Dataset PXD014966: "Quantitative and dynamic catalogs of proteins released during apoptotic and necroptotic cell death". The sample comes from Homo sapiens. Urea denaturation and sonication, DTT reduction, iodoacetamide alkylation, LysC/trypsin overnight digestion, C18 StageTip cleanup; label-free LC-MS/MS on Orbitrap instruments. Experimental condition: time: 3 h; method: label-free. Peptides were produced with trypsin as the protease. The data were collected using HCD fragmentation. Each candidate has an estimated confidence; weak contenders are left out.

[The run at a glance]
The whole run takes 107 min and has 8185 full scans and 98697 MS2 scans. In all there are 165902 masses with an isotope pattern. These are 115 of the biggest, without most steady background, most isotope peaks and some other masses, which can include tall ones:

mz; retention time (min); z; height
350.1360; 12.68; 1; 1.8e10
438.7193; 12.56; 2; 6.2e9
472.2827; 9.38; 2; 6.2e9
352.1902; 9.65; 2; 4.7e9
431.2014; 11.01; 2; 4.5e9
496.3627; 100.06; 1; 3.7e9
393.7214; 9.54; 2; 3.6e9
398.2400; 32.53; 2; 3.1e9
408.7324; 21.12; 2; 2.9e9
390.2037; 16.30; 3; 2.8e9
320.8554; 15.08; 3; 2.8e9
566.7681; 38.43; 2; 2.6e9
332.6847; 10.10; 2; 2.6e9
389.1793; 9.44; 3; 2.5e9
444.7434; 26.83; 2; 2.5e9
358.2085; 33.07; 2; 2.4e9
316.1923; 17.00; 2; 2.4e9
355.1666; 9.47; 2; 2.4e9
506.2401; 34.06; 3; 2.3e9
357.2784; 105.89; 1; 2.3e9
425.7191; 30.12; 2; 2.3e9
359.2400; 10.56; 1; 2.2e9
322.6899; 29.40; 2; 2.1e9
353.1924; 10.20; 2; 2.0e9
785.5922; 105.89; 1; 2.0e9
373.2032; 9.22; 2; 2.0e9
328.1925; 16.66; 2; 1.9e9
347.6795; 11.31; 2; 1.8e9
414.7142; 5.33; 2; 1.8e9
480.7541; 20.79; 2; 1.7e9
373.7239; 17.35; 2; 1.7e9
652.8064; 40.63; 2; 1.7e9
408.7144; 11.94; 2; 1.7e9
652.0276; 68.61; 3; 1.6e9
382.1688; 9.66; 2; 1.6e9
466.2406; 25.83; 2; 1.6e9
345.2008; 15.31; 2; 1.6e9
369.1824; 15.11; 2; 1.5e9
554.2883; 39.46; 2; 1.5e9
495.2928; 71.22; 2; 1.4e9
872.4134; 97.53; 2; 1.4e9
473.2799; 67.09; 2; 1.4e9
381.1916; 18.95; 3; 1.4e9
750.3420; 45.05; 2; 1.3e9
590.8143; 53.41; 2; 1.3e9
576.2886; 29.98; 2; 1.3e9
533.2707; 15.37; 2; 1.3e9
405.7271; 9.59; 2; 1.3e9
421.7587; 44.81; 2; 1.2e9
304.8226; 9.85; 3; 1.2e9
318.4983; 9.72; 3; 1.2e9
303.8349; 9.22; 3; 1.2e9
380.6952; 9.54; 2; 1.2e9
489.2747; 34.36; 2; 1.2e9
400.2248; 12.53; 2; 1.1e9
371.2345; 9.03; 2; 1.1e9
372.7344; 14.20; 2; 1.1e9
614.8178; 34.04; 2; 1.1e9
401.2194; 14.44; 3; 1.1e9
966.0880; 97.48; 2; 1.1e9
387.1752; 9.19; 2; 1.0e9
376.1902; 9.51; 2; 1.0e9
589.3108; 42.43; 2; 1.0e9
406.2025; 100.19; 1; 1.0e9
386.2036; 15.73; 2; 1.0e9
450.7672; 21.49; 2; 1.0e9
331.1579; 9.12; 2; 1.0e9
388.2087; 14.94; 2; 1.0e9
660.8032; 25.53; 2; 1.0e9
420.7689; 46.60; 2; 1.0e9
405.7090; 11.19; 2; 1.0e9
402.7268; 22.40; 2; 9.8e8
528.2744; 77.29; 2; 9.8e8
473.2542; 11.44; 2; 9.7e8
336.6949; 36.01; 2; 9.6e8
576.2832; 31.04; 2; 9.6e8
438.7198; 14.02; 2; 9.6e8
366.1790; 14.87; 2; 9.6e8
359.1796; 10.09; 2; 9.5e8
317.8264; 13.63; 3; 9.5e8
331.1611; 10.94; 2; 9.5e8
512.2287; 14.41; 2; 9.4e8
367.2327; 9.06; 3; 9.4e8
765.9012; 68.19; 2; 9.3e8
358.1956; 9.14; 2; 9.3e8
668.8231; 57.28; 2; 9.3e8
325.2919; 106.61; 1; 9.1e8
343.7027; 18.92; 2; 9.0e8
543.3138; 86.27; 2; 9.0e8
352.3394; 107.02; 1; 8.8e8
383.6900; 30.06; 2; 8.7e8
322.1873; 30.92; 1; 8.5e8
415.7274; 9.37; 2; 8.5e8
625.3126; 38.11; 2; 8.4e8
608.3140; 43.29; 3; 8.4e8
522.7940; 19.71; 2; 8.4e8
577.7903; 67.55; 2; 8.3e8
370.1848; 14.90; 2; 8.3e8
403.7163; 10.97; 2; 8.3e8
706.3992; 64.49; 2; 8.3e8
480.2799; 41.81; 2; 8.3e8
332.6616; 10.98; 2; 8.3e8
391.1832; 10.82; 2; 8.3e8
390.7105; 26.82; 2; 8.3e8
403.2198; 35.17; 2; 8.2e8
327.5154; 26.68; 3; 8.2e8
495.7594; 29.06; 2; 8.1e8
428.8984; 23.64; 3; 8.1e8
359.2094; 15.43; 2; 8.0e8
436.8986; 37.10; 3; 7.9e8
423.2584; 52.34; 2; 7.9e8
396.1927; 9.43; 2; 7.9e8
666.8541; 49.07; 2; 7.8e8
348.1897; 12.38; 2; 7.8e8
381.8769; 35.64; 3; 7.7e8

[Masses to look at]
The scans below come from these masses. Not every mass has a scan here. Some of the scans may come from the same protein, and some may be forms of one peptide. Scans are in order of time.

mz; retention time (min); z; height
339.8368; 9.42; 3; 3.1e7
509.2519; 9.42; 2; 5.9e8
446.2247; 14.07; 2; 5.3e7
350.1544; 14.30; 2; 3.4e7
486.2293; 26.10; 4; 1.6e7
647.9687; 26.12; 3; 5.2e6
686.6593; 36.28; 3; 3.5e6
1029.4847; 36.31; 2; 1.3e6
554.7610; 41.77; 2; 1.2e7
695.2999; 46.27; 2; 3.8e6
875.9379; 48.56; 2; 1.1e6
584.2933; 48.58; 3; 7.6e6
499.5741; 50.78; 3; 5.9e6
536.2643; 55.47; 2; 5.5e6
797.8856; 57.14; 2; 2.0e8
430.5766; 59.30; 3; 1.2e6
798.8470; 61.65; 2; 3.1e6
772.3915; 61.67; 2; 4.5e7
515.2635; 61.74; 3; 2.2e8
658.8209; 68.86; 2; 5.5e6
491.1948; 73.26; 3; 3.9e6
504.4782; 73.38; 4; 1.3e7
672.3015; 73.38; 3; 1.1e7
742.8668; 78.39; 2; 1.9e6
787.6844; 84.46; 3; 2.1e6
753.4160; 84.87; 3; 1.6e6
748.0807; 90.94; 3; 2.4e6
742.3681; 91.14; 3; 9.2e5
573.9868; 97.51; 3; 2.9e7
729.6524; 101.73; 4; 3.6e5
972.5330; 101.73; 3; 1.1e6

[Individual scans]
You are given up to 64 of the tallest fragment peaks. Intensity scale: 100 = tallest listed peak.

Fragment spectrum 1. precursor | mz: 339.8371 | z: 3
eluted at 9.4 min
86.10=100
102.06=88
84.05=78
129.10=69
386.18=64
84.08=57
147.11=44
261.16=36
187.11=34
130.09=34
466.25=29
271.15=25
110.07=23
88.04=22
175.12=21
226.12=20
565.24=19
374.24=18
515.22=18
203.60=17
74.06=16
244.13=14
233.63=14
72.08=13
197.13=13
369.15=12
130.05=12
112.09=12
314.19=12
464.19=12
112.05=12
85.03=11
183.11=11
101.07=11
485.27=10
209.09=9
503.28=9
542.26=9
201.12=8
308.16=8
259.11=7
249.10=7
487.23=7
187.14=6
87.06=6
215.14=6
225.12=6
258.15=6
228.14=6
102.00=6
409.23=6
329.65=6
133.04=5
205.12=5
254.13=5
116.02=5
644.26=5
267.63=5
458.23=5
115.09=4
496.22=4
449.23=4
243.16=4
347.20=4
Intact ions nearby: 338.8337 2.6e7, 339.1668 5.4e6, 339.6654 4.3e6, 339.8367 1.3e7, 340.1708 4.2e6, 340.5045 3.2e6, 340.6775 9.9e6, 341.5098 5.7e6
Peak assignments: 147.11 (y1+ +K), 74.06 (y1++), 261.16 (y2+ +N), 374.24 (y3+ +L), 503.28 (y4+ +E), 271.15 (b2+ +RN), 386.18 (b3+ +D), 515.22 (b4+ +E), 644.26 (b5+ +E), 129.10 (y1-H2O+), 130.09 (y1-NH3+), 244.13 (y2-NH3+), 485.27 (y4-H2O+), 308.16 (y5-NH3++), 254.13 (b2-NH3+), 369.15 (b3-NH3+), 243.16 (a2+), 487.23 (a4+), 84.05 (E-H2O immonium), 84.08 (K-NH3 immonium), 86.10 (L/I immonium), 87.06 (N immonium), 88.04 (D immonium), 102.06 (E immonium), 112.09 (R-NH3 immonium)
ID: RNDEELNK (very high, 99%)

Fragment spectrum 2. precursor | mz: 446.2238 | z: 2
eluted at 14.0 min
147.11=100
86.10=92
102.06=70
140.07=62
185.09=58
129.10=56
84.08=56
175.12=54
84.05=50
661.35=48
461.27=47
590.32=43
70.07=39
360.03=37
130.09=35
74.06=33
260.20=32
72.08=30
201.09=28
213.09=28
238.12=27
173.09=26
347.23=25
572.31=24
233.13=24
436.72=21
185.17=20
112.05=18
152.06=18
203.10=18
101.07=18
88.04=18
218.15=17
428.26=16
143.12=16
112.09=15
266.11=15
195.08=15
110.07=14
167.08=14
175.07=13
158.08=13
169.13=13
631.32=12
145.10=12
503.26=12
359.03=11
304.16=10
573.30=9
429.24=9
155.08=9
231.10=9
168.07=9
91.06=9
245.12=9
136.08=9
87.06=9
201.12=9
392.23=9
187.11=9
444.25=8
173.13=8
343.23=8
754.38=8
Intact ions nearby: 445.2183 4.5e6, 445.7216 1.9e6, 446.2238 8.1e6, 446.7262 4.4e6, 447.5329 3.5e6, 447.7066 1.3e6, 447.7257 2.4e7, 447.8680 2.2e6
Peak assignments: 147.11 (y1+ +K), 260.20 (y2+ +L), 347.23 (y3+ +S), 461.27 (y4+ +N), 590.32 (y5+ +E), 661.35 (y6+ +A), 231.10 (b2+ +ET), 129.10 (y1-H2O+), 130.09 (y1-NH3+), 444.25 (y4-NH3+), 572.31 (y5-H2O+), 213.09 (b2-H2O+), 102.06 (a1+), 203.10 (a2+), 74.06 (T immonium), 84.05 (E-H2O immonium), 84.08 (K-NH3 immonium), 86.10 (L/I immonium), 87.06 (N immonium)
ID: ETAENSLK (very high, 99%)

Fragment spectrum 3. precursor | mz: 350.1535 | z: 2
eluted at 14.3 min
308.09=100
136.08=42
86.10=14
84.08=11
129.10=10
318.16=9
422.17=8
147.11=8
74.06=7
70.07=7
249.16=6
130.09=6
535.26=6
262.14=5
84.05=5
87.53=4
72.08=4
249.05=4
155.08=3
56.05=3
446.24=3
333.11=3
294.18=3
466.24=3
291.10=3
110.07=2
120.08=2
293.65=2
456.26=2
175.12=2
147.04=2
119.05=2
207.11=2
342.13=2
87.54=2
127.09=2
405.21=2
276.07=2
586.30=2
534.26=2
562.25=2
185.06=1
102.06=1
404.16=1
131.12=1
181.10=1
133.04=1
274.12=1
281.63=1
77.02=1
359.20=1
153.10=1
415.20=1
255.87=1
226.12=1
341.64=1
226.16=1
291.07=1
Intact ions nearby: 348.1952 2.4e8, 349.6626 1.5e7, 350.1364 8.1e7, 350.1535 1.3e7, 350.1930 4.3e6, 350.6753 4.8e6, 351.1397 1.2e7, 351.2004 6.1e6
Peak assignments: nothing assigned
ID: no reliable match

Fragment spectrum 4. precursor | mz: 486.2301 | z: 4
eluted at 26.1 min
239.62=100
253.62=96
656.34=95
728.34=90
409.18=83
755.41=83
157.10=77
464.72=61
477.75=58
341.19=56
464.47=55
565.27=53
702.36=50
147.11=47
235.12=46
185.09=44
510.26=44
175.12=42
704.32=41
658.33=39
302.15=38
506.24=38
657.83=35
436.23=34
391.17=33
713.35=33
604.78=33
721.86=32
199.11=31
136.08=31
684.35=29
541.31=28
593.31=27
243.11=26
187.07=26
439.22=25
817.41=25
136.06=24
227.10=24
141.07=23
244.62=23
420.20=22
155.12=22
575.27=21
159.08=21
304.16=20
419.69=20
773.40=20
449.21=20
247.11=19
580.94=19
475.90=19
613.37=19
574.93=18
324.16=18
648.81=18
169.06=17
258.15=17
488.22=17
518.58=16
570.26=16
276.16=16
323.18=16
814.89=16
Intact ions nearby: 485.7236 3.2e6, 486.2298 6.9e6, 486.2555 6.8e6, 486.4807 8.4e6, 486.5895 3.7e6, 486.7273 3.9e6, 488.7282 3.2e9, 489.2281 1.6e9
Peak assignments: 147.11 (y1+ +K), 276.16 (y2+ +E), 439.22 (y3+ +Y), 510.26 (y4+ +A), 324.16 (y5++ +H), 593.31 (y10++), 657.83 (y11++ +E), 721.86 (y12++ +Q), 814.89 (y14++ +GE), 464.47 (y16++++ +PE), 185.09 (b2+ +SP), 258.15 (y2-H2O+), 713.35 (y12-NH3++), 157.10 (a2+), 136.08 (Y immonium), 464.72 (y16++++ isotope), 658.33 (y11++ isotope)
ID: SPEGEQEDRPGLHAYEK (very high, 99%)

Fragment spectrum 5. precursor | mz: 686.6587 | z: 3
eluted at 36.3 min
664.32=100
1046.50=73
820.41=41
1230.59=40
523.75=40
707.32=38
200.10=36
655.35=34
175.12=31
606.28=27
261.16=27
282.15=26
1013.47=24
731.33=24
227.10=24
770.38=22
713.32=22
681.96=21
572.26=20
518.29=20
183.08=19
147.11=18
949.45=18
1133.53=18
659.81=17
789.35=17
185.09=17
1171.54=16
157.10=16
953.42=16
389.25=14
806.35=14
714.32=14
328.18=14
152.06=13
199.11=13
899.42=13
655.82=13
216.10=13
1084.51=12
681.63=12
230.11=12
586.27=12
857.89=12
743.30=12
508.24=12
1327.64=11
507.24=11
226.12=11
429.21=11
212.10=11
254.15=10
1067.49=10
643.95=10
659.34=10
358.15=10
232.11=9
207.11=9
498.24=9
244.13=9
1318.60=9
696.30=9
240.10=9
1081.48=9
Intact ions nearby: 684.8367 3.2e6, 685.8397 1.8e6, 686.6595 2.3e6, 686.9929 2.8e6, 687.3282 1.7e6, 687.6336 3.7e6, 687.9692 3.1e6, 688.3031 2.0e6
Peak assignments: 147.11 (y1+ +K), 261.16 (y2+ +N), 606.28 (y5+ +SEE), 707.32 (y6+ +T), 820.41 (y7+ +L), 949.45 (y8+ +E), 1046.50 (y9+ +P), 523.75 (y9++), 1133.53 (y10+ +S), 1230.59 (y11+ +P), 1327.64 (y12+ +P), 664.32 (y12++), 200.10 (b2+ +AQ), 429.21 (b4+ +QT), 731.33 (b7+ +SQS), 244.13 (y2-NH3+), 183.08 (b2-NH3+), 498.24 (b5-H2O+), 713.32 (b7-H2O+), 157.10 (internal SP-CO), 185.09 (internal SP), 199.11 (internal PE-CO), 212.10 (internal QT-H2O), 216.10 (internal SQ), 227.10 (internal PE), 230.11 (internal QT), 282.15 (internal SPP), 508.24 (internal PPSPE)
ID: AQQTSQSPPSPELTSEENK (very high, 99%)

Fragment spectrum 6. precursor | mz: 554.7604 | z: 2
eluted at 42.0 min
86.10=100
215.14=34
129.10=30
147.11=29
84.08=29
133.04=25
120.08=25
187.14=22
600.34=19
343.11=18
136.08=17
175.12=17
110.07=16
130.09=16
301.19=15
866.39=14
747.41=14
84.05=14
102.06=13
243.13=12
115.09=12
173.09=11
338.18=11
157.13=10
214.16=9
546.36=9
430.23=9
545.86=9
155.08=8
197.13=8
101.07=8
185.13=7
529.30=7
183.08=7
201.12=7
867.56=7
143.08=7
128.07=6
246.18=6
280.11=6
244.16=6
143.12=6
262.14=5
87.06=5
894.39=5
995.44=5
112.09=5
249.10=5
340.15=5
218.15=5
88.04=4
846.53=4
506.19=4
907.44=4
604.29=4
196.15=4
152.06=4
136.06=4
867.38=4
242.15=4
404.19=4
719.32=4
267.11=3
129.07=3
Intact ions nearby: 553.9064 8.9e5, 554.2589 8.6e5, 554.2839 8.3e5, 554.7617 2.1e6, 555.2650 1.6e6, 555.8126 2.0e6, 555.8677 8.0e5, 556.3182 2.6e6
Peak assignments: 147.11 (y1+ +K), 262.14 (y2+ +D), 604.29 (y5+ +NEV), 719.32 (y6+ +D), 866.39 (y7+ +F), 995.44 (y8+ +E), 243.13 (b2+ +IE), 129.10 (y1-H2O+), 130.09 (y1-NH3+), 215.14 (a2+), 506.19 (internal EFDN), 84.05 (E-H2O immonium), 84.08 (K-NH3 immonium), 86.10 (L/I immonium), 87.06 (N immonium), 88.04 (D immonium), 102.06 (E immonium), 120.08 (F immonium)
ID: IEFDNEVDK (high, 95%)
Probably co-isolated: EAC(cam)FAVEGPK (2+), giving 244.16 (y2+), 301.19 (y3+), 430.23 (y4+), 529.30 (y5+), 600.34 (y6+), 747.41 (y7+), 907.44 (y8+)

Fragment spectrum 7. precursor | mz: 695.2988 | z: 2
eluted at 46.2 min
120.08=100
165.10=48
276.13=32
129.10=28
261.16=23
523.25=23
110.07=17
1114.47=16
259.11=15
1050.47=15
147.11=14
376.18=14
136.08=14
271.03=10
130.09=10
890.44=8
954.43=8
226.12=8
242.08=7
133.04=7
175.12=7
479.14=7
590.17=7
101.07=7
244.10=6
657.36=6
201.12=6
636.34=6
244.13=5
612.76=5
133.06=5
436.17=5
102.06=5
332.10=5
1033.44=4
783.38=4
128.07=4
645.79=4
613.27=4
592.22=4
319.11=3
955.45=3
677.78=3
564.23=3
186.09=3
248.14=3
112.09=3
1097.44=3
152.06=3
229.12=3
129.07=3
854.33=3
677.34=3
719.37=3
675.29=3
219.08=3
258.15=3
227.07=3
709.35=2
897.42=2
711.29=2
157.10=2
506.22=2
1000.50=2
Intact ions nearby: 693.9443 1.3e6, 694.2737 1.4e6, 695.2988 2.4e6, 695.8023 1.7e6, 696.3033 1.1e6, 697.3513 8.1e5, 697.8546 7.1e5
Peak assignments: 147.11 (y1+ +K), 261.16 (y2+ +N), 376.18 (y3+ +D), 523.25 (y4+ +F), 636.34 (y5+ +I), 783.38 (y6+ +M(ox)), 897.42 (y7+ +N), 954.43 (y8+ +G), 1114.47 (y9+ +C(cam)), 276.13 (b2+ +FQ), 436.17 (b3+ +C(cam)), 129.10 (y1-H2O+), 130.09 (y1-NH3+), 244.13 (y2-NH3+), 506.22 (y4-NH3+), 719.37 (y6-CH4SO+), 890.44 (y8-CH4SO+), 1050.47 (y9-CH4SO+), 1097.44 (y9-NH3+), 612.76 (y10-H2O++), 259.11 (b2-NH3+), 248.14 (a2+), 319.11 (internal GNM(ox)), 332.10 (internal C(cam)GN), 479.14 (internal C(cam)GNM(ox)), 101.07 (Q immonium), 120.08 (F immonium), 133.04 (C(cam) immonium)
ID: FQC(cam)GNM(ox)IFDNK (very high, 99%)

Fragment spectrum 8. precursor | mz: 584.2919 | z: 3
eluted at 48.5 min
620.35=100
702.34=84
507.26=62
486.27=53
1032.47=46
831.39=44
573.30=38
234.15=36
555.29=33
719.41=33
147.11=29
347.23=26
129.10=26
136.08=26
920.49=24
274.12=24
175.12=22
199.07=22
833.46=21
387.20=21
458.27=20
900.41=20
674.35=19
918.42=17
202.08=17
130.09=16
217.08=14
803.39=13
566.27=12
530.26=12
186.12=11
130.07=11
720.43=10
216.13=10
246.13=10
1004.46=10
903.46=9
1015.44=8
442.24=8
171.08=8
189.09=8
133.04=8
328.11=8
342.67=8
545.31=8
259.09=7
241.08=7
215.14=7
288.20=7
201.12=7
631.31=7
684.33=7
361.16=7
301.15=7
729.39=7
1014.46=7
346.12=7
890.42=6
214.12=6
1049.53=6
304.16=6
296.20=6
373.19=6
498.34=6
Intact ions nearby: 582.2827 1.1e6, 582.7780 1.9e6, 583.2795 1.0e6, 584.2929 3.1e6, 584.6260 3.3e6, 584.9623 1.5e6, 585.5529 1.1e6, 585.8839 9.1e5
Peak assignments: 147.11 (y1+ +K), 234.15 (y2+ +S), 347.23 (y3+ +L), 507.26 (y4+ +C(cam)), 620.35 (y5+ +L), 719.41 (y6+ +V), 833.46 (y7+ +N), 920.49 (y8+ +S), 1049.53 (y9+ +E), 387.20 (b3+ +RET), 486.27 (b4+ +V), 573.30 (b5+ +S), 702.34 (b6+ +E), 831.39 (b7+ +E), 918.42 (b8+ +S), 1032.47 (b9+ +N), 566.27 (b10++ +V), 129.10 (y1-H2O+), 130.09 (y1-NH3+), 216.13 (y2-H2O+), 903.46 (y8-NH3+), 555.29 (b5-H2O+), 684.33 (b6-H2O+), 342.67 (b6-H2O++), 900.41 (b8-H2O+), 1014.46 (b9-H2O+), 1015.44 (b9-NH3+), 458.27 (a4+), 674.35 (a6+), 803.39 (a7+), 890.42 (a8+), 1004.46 (a9+), 186.12 (internal NV-CO), 189.09 (internal SE-CO), 199.07 (internal SE-H2O), 201.12 (internal TV), 202.08 (internal SN), 214.12 (internal NV), 217.08 (internal SE), 241.08 (internal EE-H2O), 246.13 (internal LC(cam)-CO), 259.09 (internal EE), 274.12 (internal LC(cam)), 301.15 (internal SNV), 328.11 (internal SEE-H2O), 346.12 (internal SEE), 361.16 (internal C(cam)LS), 373.19 (internal VLC(cam)), 133.04 (C(cam) immonium)
ID: RETVSEESNVLC(cam)LSK (very high, 99%)

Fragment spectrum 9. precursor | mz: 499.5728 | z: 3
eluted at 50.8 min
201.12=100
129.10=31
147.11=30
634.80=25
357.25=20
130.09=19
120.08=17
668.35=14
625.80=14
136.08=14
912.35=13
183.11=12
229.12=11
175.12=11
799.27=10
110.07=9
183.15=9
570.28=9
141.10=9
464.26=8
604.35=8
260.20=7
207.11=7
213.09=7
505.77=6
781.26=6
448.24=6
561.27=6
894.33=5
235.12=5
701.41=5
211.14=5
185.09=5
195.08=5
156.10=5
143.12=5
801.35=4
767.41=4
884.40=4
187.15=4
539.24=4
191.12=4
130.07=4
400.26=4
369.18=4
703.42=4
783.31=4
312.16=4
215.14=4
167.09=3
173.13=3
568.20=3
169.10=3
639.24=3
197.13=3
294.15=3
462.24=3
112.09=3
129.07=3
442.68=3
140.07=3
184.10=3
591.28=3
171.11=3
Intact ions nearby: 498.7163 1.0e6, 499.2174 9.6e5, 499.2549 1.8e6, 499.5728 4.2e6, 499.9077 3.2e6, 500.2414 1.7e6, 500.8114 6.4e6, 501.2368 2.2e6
Peak assignments: 147.11 (y1+ +K), 260.20 (y2+ +I), 357.25 (y3+ +P), 448.24 (y7++), 570.28 (y9++ +ED), 634.80 (y10++ +E), 229.12 (b2+ +DL), 129.10 (y1-H2O+), 130.09 (y1-NH3+), 561.27 (y9-H2O++), 625.80 (y10-H2O++), 201.12 (a2+), 183.15 (internal IP-CO), 211.14 (internal IP), 568.20 (internal EEDH(cam)), 110.07 (H immonium)
ID: DLEEDH(cam)AC(cam)IPIK (moderate, 75%)

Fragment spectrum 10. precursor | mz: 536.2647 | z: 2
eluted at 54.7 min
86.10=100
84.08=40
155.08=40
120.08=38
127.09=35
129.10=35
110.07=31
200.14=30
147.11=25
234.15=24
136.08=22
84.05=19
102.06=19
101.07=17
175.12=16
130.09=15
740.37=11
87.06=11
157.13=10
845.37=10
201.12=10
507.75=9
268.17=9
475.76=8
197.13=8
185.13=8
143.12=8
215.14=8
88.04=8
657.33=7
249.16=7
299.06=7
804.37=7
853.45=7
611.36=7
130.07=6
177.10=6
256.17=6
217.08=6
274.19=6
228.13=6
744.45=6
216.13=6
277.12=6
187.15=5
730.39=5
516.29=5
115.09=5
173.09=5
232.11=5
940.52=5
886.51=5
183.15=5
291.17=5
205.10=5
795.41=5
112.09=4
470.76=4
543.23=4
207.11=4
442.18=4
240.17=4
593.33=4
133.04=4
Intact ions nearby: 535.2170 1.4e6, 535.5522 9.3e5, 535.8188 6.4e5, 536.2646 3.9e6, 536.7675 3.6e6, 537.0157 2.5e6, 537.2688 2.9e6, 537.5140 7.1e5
Peak assignments: 147.11 (y1+ +K), 234.15 (y2+ +S), 657.33 (y5+ +M(ox)YI), 804.37 (y6+ +M(ox)), 507.75 (y8++ +PL), 155.08 (b2+ +GP), 268.17 (b3+ +L), 129.10 (y1-H2O+), 130.09 (y1-NH3+), 216.13 (y2-H2O+), 593.33 (y5-CH4SO+), 740.37 (y6-CH4SO+), 853.45 (y7-CH4SO+), 475.76 (y8-CH4SO++), 127.09 (a2+), 240.17 (a3+), 84.08 (K-NH3 immonium), 86.10 (L/I immonium), 136.08 (Y immonium)
ID: GPLM(ox)M(ox)YISK (very high, 99%)

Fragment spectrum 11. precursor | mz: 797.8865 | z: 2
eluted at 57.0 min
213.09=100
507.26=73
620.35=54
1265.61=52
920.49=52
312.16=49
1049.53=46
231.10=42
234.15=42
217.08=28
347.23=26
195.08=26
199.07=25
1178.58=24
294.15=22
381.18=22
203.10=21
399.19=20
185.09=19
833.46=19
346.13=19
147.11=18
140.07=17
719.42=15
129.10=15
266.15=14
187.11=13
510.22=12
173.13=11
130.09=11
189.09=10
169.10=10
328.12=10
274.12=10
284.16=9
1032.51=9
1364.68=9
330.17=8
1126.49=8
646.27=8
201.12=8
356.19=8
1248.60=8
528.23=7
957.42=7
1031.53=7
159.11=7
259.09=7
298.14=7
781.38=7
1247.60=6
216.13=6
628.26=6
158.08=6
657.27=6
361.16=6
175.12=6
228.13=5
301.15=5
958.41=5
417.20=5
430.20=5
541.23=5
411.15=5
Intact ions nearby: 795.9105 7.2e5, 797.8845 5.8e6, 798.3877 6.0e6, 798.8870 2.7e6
Relative to scan 8, the neutral mass is about 156.10 Da lighter. Recurring here: scan 8's y2+, y3+, y4+, y5+, y6+, y7+, y8+ and y9+. Moved by the same mass: that scan's b3+ to 231.10 (b2+ here), b4+ to 330.17 (b3+ here), b5+ to 417.20 (b4+ here).
Peak assignments: 147.11 (y1+ +K), 234.15 (y2+ +S), 347.23 (y3+ +L), 507.26 (y4+ +C(cam)), 620.35 (y5+ +L), 719.42 (y6+ +V), 833.46 (y7+ +N), 920.49 (y8+ +S), 1049.53 (y9+ +E), 1178.58 (y10+ +E), 1265.61 (y11+ +S), 1364.68 (y12+ +V), 231.10 (b2+ +ET), 330.17 (b3+ +V), 417.20 (b4+ +S), 129.10 (y1-H2O+), 130.09 (y1-NH3+), 216.13 (y2-H2O+), 1031.53 (y9-H2O+), 1032.51 (y9-NH3+), 1247.60 (y11-H2O+), 213.09 (b2-H2O+), 312.16 (b3-H2O+), 399.19 (b4-H2O+), 528.23 (b5-H2O+), 657.27 (b6-H2O+), 957.42 (b9-H2O+), 203.10 (a2+), 159.11 (internal VS-CO), 169.10 (internal VS-H2O), 173.13 (internal TV-CO), 187.11 (internal VS), 189.09 (internal SE-CO), 199.07 (internal SE-H2O), 201.12 (internal TV), 217.08 (internal SE), 259.09 (internal EE), 274.12 (internal LC(cam)), 301.15 (internal SNV), 328.12 (internal SEE-H2O), 346.13 (internal SEE), 361.16 (internal C(cam)LS), 430.20 (internal ESNV), 1248.60 (y11-H2O+ isotope)
ID: ETVSEESNVLC(cam)LSK (very high, 99%)

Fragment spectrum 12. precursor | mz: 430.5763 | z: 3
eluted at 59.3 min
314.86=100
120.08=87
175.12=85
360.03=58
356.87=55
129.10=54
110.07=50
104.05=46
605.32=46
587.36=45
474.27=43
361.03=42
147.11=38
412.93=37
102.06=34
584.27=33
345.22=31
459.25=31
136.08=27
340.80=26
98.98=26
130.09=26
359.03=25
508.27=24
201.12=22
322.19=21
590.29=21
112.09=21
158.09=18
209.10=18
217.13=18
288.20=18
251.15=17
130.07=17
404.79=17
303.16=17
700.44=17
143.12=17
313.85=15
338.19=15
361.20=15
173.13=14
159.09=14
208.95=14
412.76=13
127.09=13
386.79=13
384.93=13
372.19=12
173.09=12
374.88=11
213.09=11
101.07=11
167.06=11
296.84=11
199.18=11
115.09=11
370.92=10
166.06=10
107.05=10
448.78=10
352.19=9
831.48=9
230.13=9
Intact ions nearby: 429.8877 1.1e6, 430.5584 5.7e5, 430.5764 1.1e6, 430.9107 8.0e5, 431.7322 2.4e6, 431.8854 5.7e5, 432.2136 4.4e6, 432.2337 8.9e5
Peak assignments: 175.12 (y1+ +R), 288.20 (y2+ +L), 345.22 (y3+ +G), 474.27 (y4+ +E), 587.36 (y5+ +L), 700.44 (y6+ +L), 831.48 (y7+ +M), 209.10 (b2+ +AH), 322.19 (b3+ +I), 459.25 (b4+ +H), 230.13 (b4++), 590.29 (b5+ +M), 352.19 (b6++ +L), 158.09 (y1-NH3+), 102.06 (E immonium), 104.05 (M immonium), 110.07 (H immonium), 112.09 (R-NH3 immonium)
ID: AHIHMLLEGLR (very high, 99%)

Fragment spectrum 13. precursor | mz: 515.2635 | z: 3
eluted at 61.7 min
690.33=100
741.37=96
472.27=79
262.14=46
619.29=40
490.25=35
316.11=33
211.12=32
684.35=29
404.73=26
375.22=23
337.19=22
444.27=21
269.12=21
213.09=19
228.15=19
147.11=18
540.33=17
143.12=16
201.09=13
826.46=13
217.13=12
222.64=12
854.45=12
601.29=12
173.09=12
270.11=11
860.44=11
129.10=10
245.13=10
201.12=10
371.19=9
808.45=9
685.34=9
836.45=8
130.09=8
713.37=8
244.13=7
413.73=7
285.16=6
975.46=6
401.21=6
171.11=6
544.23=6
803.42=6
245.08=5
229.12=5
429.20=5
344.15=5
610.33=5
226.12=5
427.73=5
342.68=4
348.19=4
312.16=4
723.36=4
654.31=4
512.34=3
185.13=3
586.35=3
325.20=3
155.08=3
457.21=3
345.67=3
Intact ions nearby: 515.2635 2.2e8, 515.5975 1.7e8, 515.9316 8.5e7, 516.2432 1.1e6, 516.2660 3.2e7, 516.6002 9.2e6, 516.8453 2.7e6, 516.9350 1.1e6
Peak assignments: 147.11 (y1+ +K), 262.14 (y2+ +D), 375.22 (y3+ +I), 490.25 (y4+ +D), 619.29 (y5+ +E), 690.33 (y6+ +A), 345.67 (y6++), 803.42 (y7+ +L), 860.44 (y8+ +G), 975.46 (y9+ +D), 228.15 (b2+ +AR), 325.20 (b3+ +P), 472.27 (b4+ +F), 285.16 (b5++ +P), 684.35 (b6+ +D), 342.68 (b6++), 741.37 (b7+ +G), 371.19 (b7++), 854.45 (b8+ +L), 427.73 (b8++), 129.10 (y1-H2O+), 130.09 (y1-NH3+), 244.13 (y2-H2O+), 601.29 (y5-H2O+), 211.12 (b2-NH3+), 723.36 (b7-H2O+), 836.45 (b8-H2O+), 444.27 (a4+), 713.37 (a7+), 826.46 (a8+), 143.12 (internal GL-CO), 171.11 (internal GL), 173.09 (internal AE-CO), 185.13 (internal LA), 201.09 (internal AE), 201.12 (internal DI-CO), 213.09 (internal PD), 229.12 (internal DI), 245.08 (internal ED), 270.11 (internal PDG), 316.11 (internal AED), 344.15 (internal DID), 429.20 (internal LAED), 457.21 (internal PFPD)
ID: ARPFPDGLAEDIDK (very high, 99%)

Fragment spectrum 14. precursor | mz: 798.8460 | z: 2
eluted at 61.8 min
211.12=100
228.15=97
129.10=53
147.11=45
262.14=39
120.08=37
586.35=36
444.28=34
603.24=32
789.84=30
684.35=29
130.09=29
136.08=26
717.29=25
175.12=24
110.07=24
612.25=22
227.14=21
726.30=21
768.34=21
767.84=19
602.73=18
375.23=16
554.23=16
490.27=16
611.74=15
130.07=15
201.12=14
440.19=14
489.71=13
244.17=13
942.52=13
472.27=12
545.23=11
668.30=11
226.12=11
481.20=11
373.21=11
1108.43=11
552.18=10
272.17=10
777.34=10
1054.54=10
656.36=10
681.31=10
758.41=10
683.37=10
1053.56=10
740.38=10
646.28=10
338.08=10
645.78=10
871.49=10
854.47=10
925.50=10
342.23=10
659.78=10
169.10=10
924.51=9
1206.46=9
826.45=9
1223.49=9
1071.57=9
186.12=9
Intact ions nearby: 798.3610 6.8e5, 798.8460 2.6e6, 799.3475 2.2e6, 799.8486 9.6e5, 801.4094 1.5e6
Compared with scan 13, this peptide measures about 52.91 Da heavier. Shared peaks include that scan's b2+, b4+, b6+, b8+, y1+, y2+ and y3+.
Peak assignments: 147.11 (y1+ +K), 262.14 (y2+ +D), 375.23 (y3+ +I), 228.15 (b2+ +AR), 472.27 (b4+ +PF), 684.35 (b6+ +PD), 854.47 (b8+ +GL), 925.50 (b9+ +A), 1054.54 (b10+ +E), 611.74 (b11++ +D(fe)), 129.10 (y1-H2O+), 130.09 (y1-NH3+), 211.12 (b2-NH3+), 602.73 (b11-H2O++), 717.29 (b13-NH3++), 444.28 (a4+), 656.36 (a6+), 789.84 (precursor-H2O++), 120.08 (F immonium), 612.25 (b11++ isotope)
ID: ARPFPDGLAEDIDK, carrying an iron(III) ion in place of three protons (+52.911 Da) at an undetermined site (high, 90%)

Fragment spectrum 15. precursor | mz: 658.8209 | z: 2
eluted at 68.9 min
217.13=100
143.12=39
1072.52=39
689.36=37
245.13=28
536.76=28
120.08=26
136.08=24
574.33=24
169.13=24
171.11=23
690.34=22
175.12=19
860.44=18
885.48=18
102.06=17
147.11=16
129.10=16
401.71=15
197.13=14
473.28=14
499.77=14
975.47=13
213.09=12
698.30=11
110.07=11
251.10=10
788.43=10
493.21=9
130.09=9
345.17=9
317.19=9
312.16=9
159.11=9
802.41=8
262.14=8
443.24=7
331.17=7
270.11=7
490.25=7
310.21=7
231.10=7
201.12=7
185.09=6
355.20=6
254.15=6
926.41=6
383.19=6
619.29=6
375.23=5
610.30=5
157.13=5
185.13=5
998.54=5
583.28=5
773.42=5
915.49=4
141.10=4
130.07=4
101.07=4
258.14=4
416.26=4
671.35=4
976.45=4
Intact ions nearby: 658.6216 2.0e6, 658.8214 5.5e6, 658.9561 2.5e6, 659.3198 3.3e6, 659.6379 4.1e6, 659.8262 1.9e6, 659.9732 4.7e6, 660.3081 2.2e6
Compared with scan 13, the neutral mass is about 227.14 Da lighter. The peaks in common include that scan's y1+, y2+, y3+, y4+, y5+, y8+ and y9+. Shifted by that mass: that scan's b4+ to 245.13 (b2+ here).
Peak assignments: 147.11 (y1+ +K), 262.14 (y2+ +D), 375.23 (y3+ +I), 490.25 (y4+ +D), 619.29 (y5+ +E), 860.44 (y8+ +GLA), 975.47 (y9+ +D), 1072.52 (y10+ +P), 536.76 (y10++), 610.30 (y11++ +F), 245.13 (b2+ +PF), 129.10 (y1-H2O+), 130.09 (y1-NH3+), 217.13 (a2+), 270.11 (internal PDG), 383.19 (internal PDGL), 583.28 (internal PDGLAE), 102.06 (E immonium), 120.08 (F immonium)
ID: PFPDGLAEDIDK (very high, 99%)

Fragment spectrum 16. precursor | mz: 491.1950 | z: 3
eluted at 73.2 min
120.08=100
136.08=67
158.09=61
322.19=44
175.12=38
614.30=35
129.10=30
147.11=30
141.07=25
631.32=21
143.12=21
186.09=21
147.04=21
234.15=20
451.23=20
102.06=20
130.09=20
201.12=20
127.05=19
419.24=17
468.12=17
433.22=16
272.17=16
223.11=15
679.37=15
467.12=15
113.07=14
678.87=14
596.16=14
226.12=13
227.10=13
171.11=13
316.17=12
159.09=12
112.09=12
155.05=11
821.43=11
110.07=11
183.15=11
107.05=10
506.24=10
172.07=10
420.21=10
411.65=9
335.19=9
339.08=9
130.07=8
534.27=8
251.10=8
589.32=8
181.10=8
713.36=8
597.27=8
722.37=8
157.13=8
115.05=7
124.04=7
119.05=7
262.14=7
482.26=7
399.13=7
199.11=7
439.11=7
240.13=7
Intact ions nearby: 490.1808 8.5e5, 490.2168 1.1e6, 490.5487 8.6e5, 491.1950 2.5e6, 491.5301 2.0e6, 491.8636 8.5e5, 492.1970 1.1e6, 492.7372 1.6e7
Peak assignments: 175.12 (y1+ +R), 322.19 (y2+ +F), 451.23 (y3+ +E), 226.12 (y3++), 614.30 (y4+ +Y), 713.36 (y5+ +V), 186.09 (b2+ +NA), 467.12 (b4+ +VE(fe)), 596.16 (b5+ +E), 433.22 (y3-H2O+), 597.27 (y4-NH3+), 158.09 (a2+), 143.12 (internal AV-CO), 171.11 (internal AV), 102.06 (E immonium), 112.09 (R-NH3 immonium), 120.08 (F immonium), 136.08 (Y immonium)
ID: NAVEEYVYEFR with an iron(III) ion in place of three protons (+52.911 Da) (unlocalised) (high, 90%)

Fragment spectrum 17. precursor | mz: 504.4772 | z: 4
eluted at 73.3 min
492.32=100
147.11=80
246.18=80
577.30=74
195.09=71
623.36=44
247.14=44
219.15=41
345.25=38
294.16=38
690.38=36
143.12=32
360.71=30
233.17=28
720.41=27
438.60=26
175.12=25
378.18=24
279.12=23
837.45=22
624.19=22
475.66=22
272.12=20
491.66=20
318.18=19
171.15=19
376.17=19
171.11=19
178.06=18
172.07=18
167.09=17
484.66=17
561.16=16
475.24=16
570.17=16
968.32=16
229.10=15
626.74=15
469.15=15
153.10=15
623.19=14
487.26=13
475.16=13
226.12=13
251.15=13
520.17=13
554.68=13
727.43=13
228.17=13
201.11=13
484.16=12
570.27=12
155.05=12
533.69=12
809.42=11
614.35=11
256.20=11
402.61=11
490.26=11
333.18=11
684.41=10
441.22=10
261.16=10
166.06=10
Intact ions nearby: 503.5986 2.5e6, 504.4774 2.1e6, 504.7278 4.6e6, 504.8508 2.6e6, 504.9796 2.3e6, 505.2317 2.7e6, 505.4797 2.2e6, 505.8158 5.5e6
Peak assignments: 147.11 (y1+ +K), 246.18 (y2+ +V), 345.25 (y3+ +V), 492.32 (y4+ +F), 623.36 (y5+ +M), 720.41 (y6+ +P), 360.71 (y6++), 195.09 (b2+ +GH), 294.16 (b3+ +V), 441.22 (b4+ +F), 484.16 (b8++), 533.69 (b9++ +V), 228.17 (y2-H2O+), 475.16 (b8-H2O++), 167.09 (a2+), 376.17 (internal PMF), 378.18 (internal MFV), 475.24 (internal PMFV)
ID: GHVFEESQVAGTPMFVVK plus an iron(III) ion in place of three protons (+52.911 Da), site not determined (high, 90%)

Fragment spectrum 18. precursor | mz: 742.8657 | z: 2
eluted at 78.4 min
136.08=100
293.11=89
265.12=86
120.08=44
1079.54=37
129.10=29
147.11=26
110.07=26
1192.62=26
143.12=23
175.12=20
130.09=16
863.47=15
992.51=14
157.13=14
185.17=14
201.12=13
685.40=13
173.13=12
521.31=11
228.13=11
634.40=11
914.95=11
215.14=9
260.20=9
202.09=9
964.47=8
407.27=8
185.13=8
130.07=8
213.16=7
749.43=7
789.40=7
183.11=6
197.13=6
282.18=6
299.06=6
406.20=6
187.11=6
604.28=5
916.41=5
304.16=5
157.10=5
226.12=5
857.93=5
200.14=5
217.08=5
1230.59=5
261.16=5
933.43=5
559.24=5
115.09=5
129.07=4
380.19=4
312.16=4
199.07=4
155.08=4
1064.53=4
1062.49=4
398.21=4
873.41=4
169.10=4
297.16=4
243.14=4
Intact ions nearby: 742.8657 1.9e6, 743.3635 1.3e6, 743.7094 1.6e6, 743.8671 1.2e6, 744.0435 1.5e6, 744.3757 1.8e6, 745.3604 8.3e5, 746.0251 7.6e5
Peak assignments: 147.11 (y1+ +K), 260.20 (y2+ +I), 407.27 (y3+ +F), 521.31 (y4+ +N), 634.40 (y5+ +L), 749.43 (y6+ +D), 863.47 (y7+ +N), 992.51 (y8+ +E), 1079.54 (y9+ +S), 1192.62 (y10+ +L), 293.11 (b2+ +YE), 406.20 (b3+ +L), 129.10 (y1-H2O+), 130.09 (y1-NH3+), 265.12 (a2+), 173.13 (internal LS-CO), 183.11 (internal LS-H2O), 199.07 (internal SE-H2O), 200.14 (internal LN-CO), 201.12 (internal LS), 215.14 (internal EL-CO), 217.08 (internal SE), 228.13 (internal LN), 243.14 (internal EL), 120.08 (F immonium), 136.08 (Y immonium)
ID: YELSENDLNFIK (very high, 99%)

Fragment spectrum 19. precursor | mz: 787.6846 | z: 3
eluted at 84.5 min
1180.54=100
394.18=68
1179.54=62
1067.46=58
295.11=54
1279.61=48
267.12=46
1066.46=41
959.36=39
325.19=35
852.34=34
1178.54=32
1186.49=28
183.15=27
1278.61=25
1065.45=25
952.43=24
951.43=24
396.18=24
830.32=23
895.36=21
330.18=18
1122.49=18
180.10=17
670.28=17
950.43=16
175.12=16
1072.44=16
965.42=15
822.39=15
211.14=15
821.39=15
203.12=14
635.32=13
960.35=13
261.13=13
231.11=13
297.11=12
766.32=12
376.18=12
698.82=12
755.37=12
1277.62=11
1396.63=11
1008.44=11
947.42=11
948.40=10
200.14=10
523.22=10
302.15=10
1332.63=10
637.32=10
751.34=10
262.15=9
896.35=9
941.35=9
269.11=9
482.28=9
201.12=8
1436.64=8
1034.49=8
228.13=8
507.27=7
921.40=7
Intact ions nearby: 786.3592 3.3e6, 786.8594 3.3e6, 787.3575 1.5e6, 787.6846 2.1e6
Peak assignments: 376.18 (y3+ +NDK), 523.22 (y4+ +M(ox)), 670.28 (y5+ +F), 830.32 (y6+ +C(cam)), 959.36 (y7+ +E), 1072.44 (y8+ +I), 1186.49 (y9+ +N), 1396.63 (y11+ +PL), 698.82 (y11++), 755.37 (y12++ +L), 261.13 (b2+ +LM(ox)), 852.34 (b8+), 965.42 (b9+ +L), 766.32 (y6-CH4SO+), 895.36 (y7-CH4SO+), 941.35 (y7-H2O+), 1008.44 (y8-CH4SO+), 1122.49 (y9-CH4SO+), 1332.63 (y11-CH4SO+), 947.42 (b9-H2O+), 948.40 (b9-NH3+), 325.19 (internal PLN)
ID: LM(ox)SSNSTDLPLNIEC(cam)FM(ox)NDK (very high, 99%)
Probably co-isolated: M(ox)FVLDEADEMLSR (2+), giving 175.12 (y1+), 262.15 (y2+), 295.11 (b2+), 394.18 (b3+), 635.32 (y5+), 821.39 (y7+), 950.43 (y8+), 1065.45 (y9+), 1178.54 (y10+)

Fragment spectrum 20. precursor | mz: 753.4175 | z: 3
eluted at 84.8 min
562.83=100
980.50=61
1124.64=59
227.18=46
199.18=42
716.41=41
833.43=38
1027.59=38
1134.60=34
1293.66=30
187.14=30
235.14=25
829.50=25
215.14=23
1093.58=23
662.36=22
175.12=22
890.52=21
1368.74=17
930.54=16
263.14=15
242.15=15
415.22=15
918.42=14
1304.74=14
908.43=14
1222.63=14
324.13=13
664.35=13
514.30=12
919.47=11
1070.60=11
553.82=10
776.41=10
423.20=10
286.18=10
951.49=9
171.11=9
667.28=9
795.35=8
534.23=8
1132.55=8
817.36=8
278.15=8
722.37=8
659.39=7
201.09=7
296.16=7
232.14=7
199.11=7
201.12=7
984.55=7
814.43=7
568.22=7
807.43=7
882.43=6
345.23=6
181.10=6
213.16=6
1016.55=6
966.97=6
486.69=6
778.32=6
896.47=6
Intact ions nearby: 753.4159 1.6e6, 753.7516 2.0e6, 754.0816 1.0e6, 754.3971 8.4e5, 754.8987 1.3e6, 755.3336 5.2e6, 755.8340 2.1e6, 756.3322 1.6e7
Peak assignments: 175.12 (y1+ +R), 232.14 (y2+ +G), 345.23 (y3+ +L), 659.39 (y6+ +TNV), 716.41 (y7+ +G), 829.50 (y8+ +L), 930.54 (y9+ +T), 1027.59 (y10+ +P), 514.30 (y10++), 1124.64 (y11+ +P), 562.83 (y11++), 1368.74 (y13+ +PM(ox)), 1016.55 (y19++), 227.18 (b2+ +LL), 890.52 (b8+), 1134.60 (b10+ +PM(ox)), 553.82 (y11-H2O++), 1304.74 (y13-CH4SO+), 951.49 (y18-NH3++), 1070.60 (b10-CH4SO+), 199.18 (a2+), 171.11 (internal LG), 181.10 (internal PT-H2O), 187.14 (internal TL-CO), 199.11 (internal PT), 213.16 (internal VL), 215.14 (internal TL), 242.15 (internal IQ), 278.15 (internal PPT-H2O), 296.16 (internal PPT), 324.13 (internal GHE), 423.20 (internal VGHE)
ID: LLIQVGHEPM(ox)PPTLGTNVLGR (very high, 99%)

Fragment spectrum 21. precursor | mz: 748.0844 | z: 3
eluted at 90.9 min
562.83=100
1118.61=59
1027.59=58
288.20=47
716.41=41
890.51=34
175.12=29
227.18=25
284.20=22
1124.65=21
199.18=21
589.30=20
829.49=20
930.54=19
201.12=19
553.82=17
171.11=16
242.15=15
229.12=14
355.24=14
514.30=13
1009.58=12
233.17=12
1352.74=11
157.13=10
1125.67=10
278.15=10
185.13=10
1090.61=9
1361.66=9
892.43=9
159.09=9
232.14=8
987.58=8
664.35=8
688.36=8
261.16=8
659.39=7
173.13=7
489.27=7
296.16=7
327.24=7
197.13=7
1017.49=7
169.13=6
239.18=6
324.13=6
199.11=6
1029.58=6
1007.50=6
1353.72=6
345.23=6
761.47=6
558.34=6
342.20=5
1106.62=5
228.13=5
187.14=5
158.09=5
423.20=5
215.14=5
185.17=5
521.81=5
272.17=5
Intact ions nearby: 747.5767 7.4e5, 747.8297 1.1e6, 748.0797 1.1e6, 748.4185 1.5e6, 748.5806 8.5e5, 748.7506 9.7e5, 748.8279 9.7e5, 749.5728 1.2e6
Against scan 20, the neutral mass is about 16.00 Da lighter. The peaks in common include that scan's y6+, y7+, y8+, y9+, y10+, y10++, y11+ and y11++. Moved by the same mass: that scan's b10+ to 1118.61, y13+ to 1352.74.
Peak assignments: 175.12 (y1+ +R), 232.14 (y2+ +G), 345.23 (y3+ +L), 558.34 (y5+ +NV), 659.39 (y6+ +T), 716.41 (y7+ +G), 829.49 (y8+ +L), 930.54 (y9+ +T), 1027.59 (y10+ +P), 514.30 (y10++), 1124.65 (y11+ +P), 562.83 (y11++), 1352.74 (y13+ +PM), 227.18 (b2+ +LL), 761.47 (b7+), 890.51 (b8+ +E), 1118.61 (b10+ +PM), 158.09 (y1-NH3+), 1009.58 (y10-H2O+), 553.82 (y11-H2O++), 199.18 (a2+), 1090.61 (a10+), 171.11 (internal LG), 187.14 (internal TL-CO), 197.13 (internal TL-H2O), 199.11 (internal PT), 215.14 (internal TL), 228.13 (internal QV), 242.15 (internal IQ), 278.15 (internal PPT-H2O), 296.16 (internal PPT), 324.13 (internal GHE), 355.24 (internal LIQ), 423.20 (internal VGHE)
ID: LLIQVGHEPMPPTLGTNVLGR (very high, 98%)

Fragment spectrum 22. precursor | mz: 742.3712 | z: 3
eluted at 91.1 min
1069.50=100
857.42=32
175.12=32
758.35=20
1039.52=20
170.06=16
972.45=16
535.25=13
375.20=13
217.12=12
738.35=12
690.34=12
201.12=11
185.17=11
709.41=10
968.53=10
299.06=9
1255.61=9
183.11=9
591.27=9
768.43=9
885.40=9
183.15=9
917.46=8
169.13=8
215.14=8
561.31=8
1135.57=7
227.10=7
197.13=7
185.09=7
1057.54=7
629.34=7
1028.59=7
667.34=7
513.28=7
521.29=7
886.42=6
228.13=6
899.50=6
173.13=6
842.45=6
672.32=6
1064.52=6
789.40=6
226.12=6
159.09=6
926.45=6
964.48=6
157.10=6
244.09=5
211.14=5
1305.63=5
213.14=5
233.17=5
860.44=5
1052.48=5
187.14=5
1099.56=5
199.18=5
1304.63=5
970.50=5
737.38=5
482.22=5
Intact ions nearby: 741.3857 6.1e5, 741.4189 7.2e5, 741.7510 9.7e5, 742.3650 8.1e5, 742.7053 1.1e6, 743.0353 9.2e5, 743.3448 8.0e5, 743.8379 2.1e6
Peak assignments: 175.12 (y1+ +R), 375.20 (y3+ +AE), 591.27 (y5+ +TD), 738.35 (y6+ +F), 885.40 (y7+ +F), 972.45 (y8+ +S), 1069.50 (y9+ +P), 535.25 (y9++), 1255.61 (y11+ +SV), 758.35 (b6+), 857.42 (b7+ +V), 970.50 (b8+ +I), 1057.54 (b9+ +S), 1052.48 (y9-NH3+), 183.11 (b3-NH3++), 1039.52 (b9-H2O+), 157.10 (internal PS-CO), 169.13 (internal PV-CO), 173.13 (internal VT-CO), 185.09 (internal PS), 197.13 (internal PV), 201.12 (internal VT)
ID: (cam)-KPVTDC(cam)VISVPSFFTDAER (low, 45%); or KPVTD(cam)C(cam)VISVPSFFTDAER (very low, 10%)

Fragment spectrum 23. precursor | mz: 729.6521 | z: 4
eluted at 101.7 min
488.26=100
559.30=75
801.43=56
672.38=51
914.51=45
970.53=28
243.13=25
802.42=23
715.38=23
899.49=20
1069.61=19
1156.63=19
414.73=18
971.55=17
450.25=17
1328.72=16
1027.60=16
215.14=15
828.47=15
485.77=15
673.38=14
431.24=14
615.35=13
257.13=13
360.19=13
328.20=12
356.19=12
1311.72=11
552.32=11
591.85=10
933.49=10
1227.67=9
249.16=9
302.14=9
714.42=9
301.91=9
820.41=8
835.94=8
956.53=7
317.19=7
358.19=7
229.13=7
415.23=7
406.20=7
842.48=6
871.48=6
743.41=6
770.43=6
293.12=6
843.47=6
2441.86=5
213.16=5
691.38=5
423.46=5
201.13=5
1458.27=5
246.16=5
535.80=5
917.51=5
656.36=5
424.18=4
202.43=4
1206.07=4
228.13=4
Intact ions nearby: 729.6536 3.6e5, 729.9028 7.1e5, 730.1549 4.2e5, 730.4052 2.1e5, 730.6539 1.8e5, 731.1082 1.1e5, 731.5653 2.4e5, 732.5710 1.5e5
Peak assignments: 246.16 (y2+ +AR), 317.19 (y3+ +A), 431.24 (y4+ +N), 488.26 (y5+ +G), 559.30 (y6+ +A), 672.38 (y7+ +L), 801.43 (y8+ +E), 914.51 (y9+ +L), 1027.60 (y10+ +I), 1156.63 (y11+ +E), 1227.67 (y12+ +A), 1328.72 (y13+ +T), 228.13 (b3+ +VGA), 356.19 (b5+ +GA), 552.32 (b7+ +PV), 715.38 (b8+ +Y), 828.47 (b9+ +L), 899.49 (b10+ +A), 970.53 (b11+ +A), 1069.61 (b12+ +V), 1311.72 (b14+ +LE), 229.13 (y2-NH3+), 328.20 (a5+), 213.16 (internal VL), 215.14 (internal LT), 243.13 (internal LE), 257.13 (internal NAA), 302.14 (internal TAE), 360.19 (internal PVY), 406.20 (internal LEY), 615.35 (internal PVYLAA)
ID: VGAGAPVYLAAVLEYLTAEILELAGNAAR (very high, 99%)

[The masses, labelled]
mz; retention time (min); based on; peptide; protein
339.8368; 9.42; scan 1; RNDEELNK; H2AX (or a close relative)
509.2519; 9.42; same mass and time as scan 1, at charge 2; RNDEELNK; H2AX (or a close relative)
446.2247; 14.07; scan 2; ETAENSLK; HSPH1
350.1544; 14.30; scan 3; unknown; -
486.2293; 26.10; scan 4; SPEGEQEDRPGLHAYEK; LSP1
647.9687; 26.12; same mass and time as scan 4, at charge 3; SPEGEQEDRPGLHAYEK; LSP1
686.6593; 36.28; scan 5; AQQTSQSPPSPELTSEENK; HSPH1
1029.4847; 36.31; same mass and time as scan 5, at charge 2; AQQTSQSPPSPELTSEENK; HSPH1
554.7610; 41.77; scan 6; IEFDNEVDK; PTPRC
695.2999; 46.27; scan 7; FQC(cam)GNM(ox)IFDNK; PTPRC
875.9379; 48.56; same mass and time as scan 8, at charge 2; RETVSEESNVLC(cam)LSK; EEF2
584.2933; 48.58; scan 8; RETVSEESNVLC(cam)LSK; EEF2
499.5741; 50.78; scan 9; DLEEDH(cam)AC(cam)IPIK (uncertain); EEF2, if the peptide is right
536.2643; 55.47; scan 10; GPLM(ox)M(ox)YISK; EEF2
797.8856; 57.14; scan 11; ETVSEESNVLC(cam)LSK; EEF2
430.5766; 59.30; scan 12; AHIHMLLEGLR; UXT
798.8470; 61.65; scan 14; ARPFPDGLAEDIDK plus an iron(III) ion in place of three protons (+52.911 Da), site not determined; EEF2
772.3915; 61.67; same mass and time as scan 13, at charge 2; ARPFPDGLAEDIDK; EEF2
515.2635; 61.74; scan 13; ARPFPDGLAEDIDK; EEF2
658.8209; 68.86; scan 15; PFPDGLAEDIDK; EEF2
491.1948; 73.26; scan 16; NAVEEYVYEFR with an iron(III) ion in place of three protons (+52.911 Da); the site is not settled; HSPH1
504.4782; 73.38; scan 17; GHVFEESQVAGTPMFVVK plus an iron(III) ion in place of three protons (+52.911 Da), site not determined; EEF2
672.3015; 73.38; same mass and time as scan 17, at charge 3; GHVFEESQVAGTPMFVVK with an iron(III) ion in place of three protons (+52.911 Da); the site is not settled; EEF2
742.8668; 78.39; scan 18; YELSENDLNFIK; EEF2
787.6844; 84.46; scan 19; LM(ox)SSNSTDLPLNIEC(cam)FM(ox)NDK; HSPH1
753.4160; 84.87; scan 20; LLIQVGHEPM(ox)PPTLGTNVLGR; MTCH1
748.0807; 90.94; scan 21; LLIQVGHEPMPPTLGTNVLGR; MTCH1
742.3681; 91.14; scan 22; (cam)-KPVTDC(cam)VISVPSFFTDAER (only a guess); HSPH1, if the peptide is right
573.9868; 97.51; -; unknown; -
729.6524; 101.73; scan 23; VGAGAPVYLAAVLEYLTAEILELAGNAAR; H2AX (or a close relative)
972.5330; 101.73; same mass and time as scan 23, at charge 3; VGAGAPVYLAAVLEYLTAEILELAGNAAR; H2AX (or a close relative)

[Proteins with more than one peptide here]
- Scans 1 and 23: 2 peptides of Histone H2AX (H2AX, P16104). These scans cover residues 44-72 and 89-96 of its 143 residues. Each could also come from a close relative.
- Scans 2, 5, 16 and 19: 4 peptides of Heat shock protein 105 kDa (HSPH1, Q92598). These scans cover residues 127-134, 276-295, 548-566 and 636-646 of its 858 residues. Scan 22 may belong here too.
- Scans 6 and 7: 2 peptides of Receptor-type tyrosine-protein phosphatase C (PTPRC, P08575). These scans cover residues 342-352 and 1246-1254 of its 1306 residues.
- Scans 8, 10, 11, 13, 14, 15, 17 and 18: 7 peptides of Elongation factor 2 (EEF2, P13639). These scans cover residues 79-90, 392-400, 580-594, 606-619 and 768-785 of its 858 residues. Scan 9 may belong here too.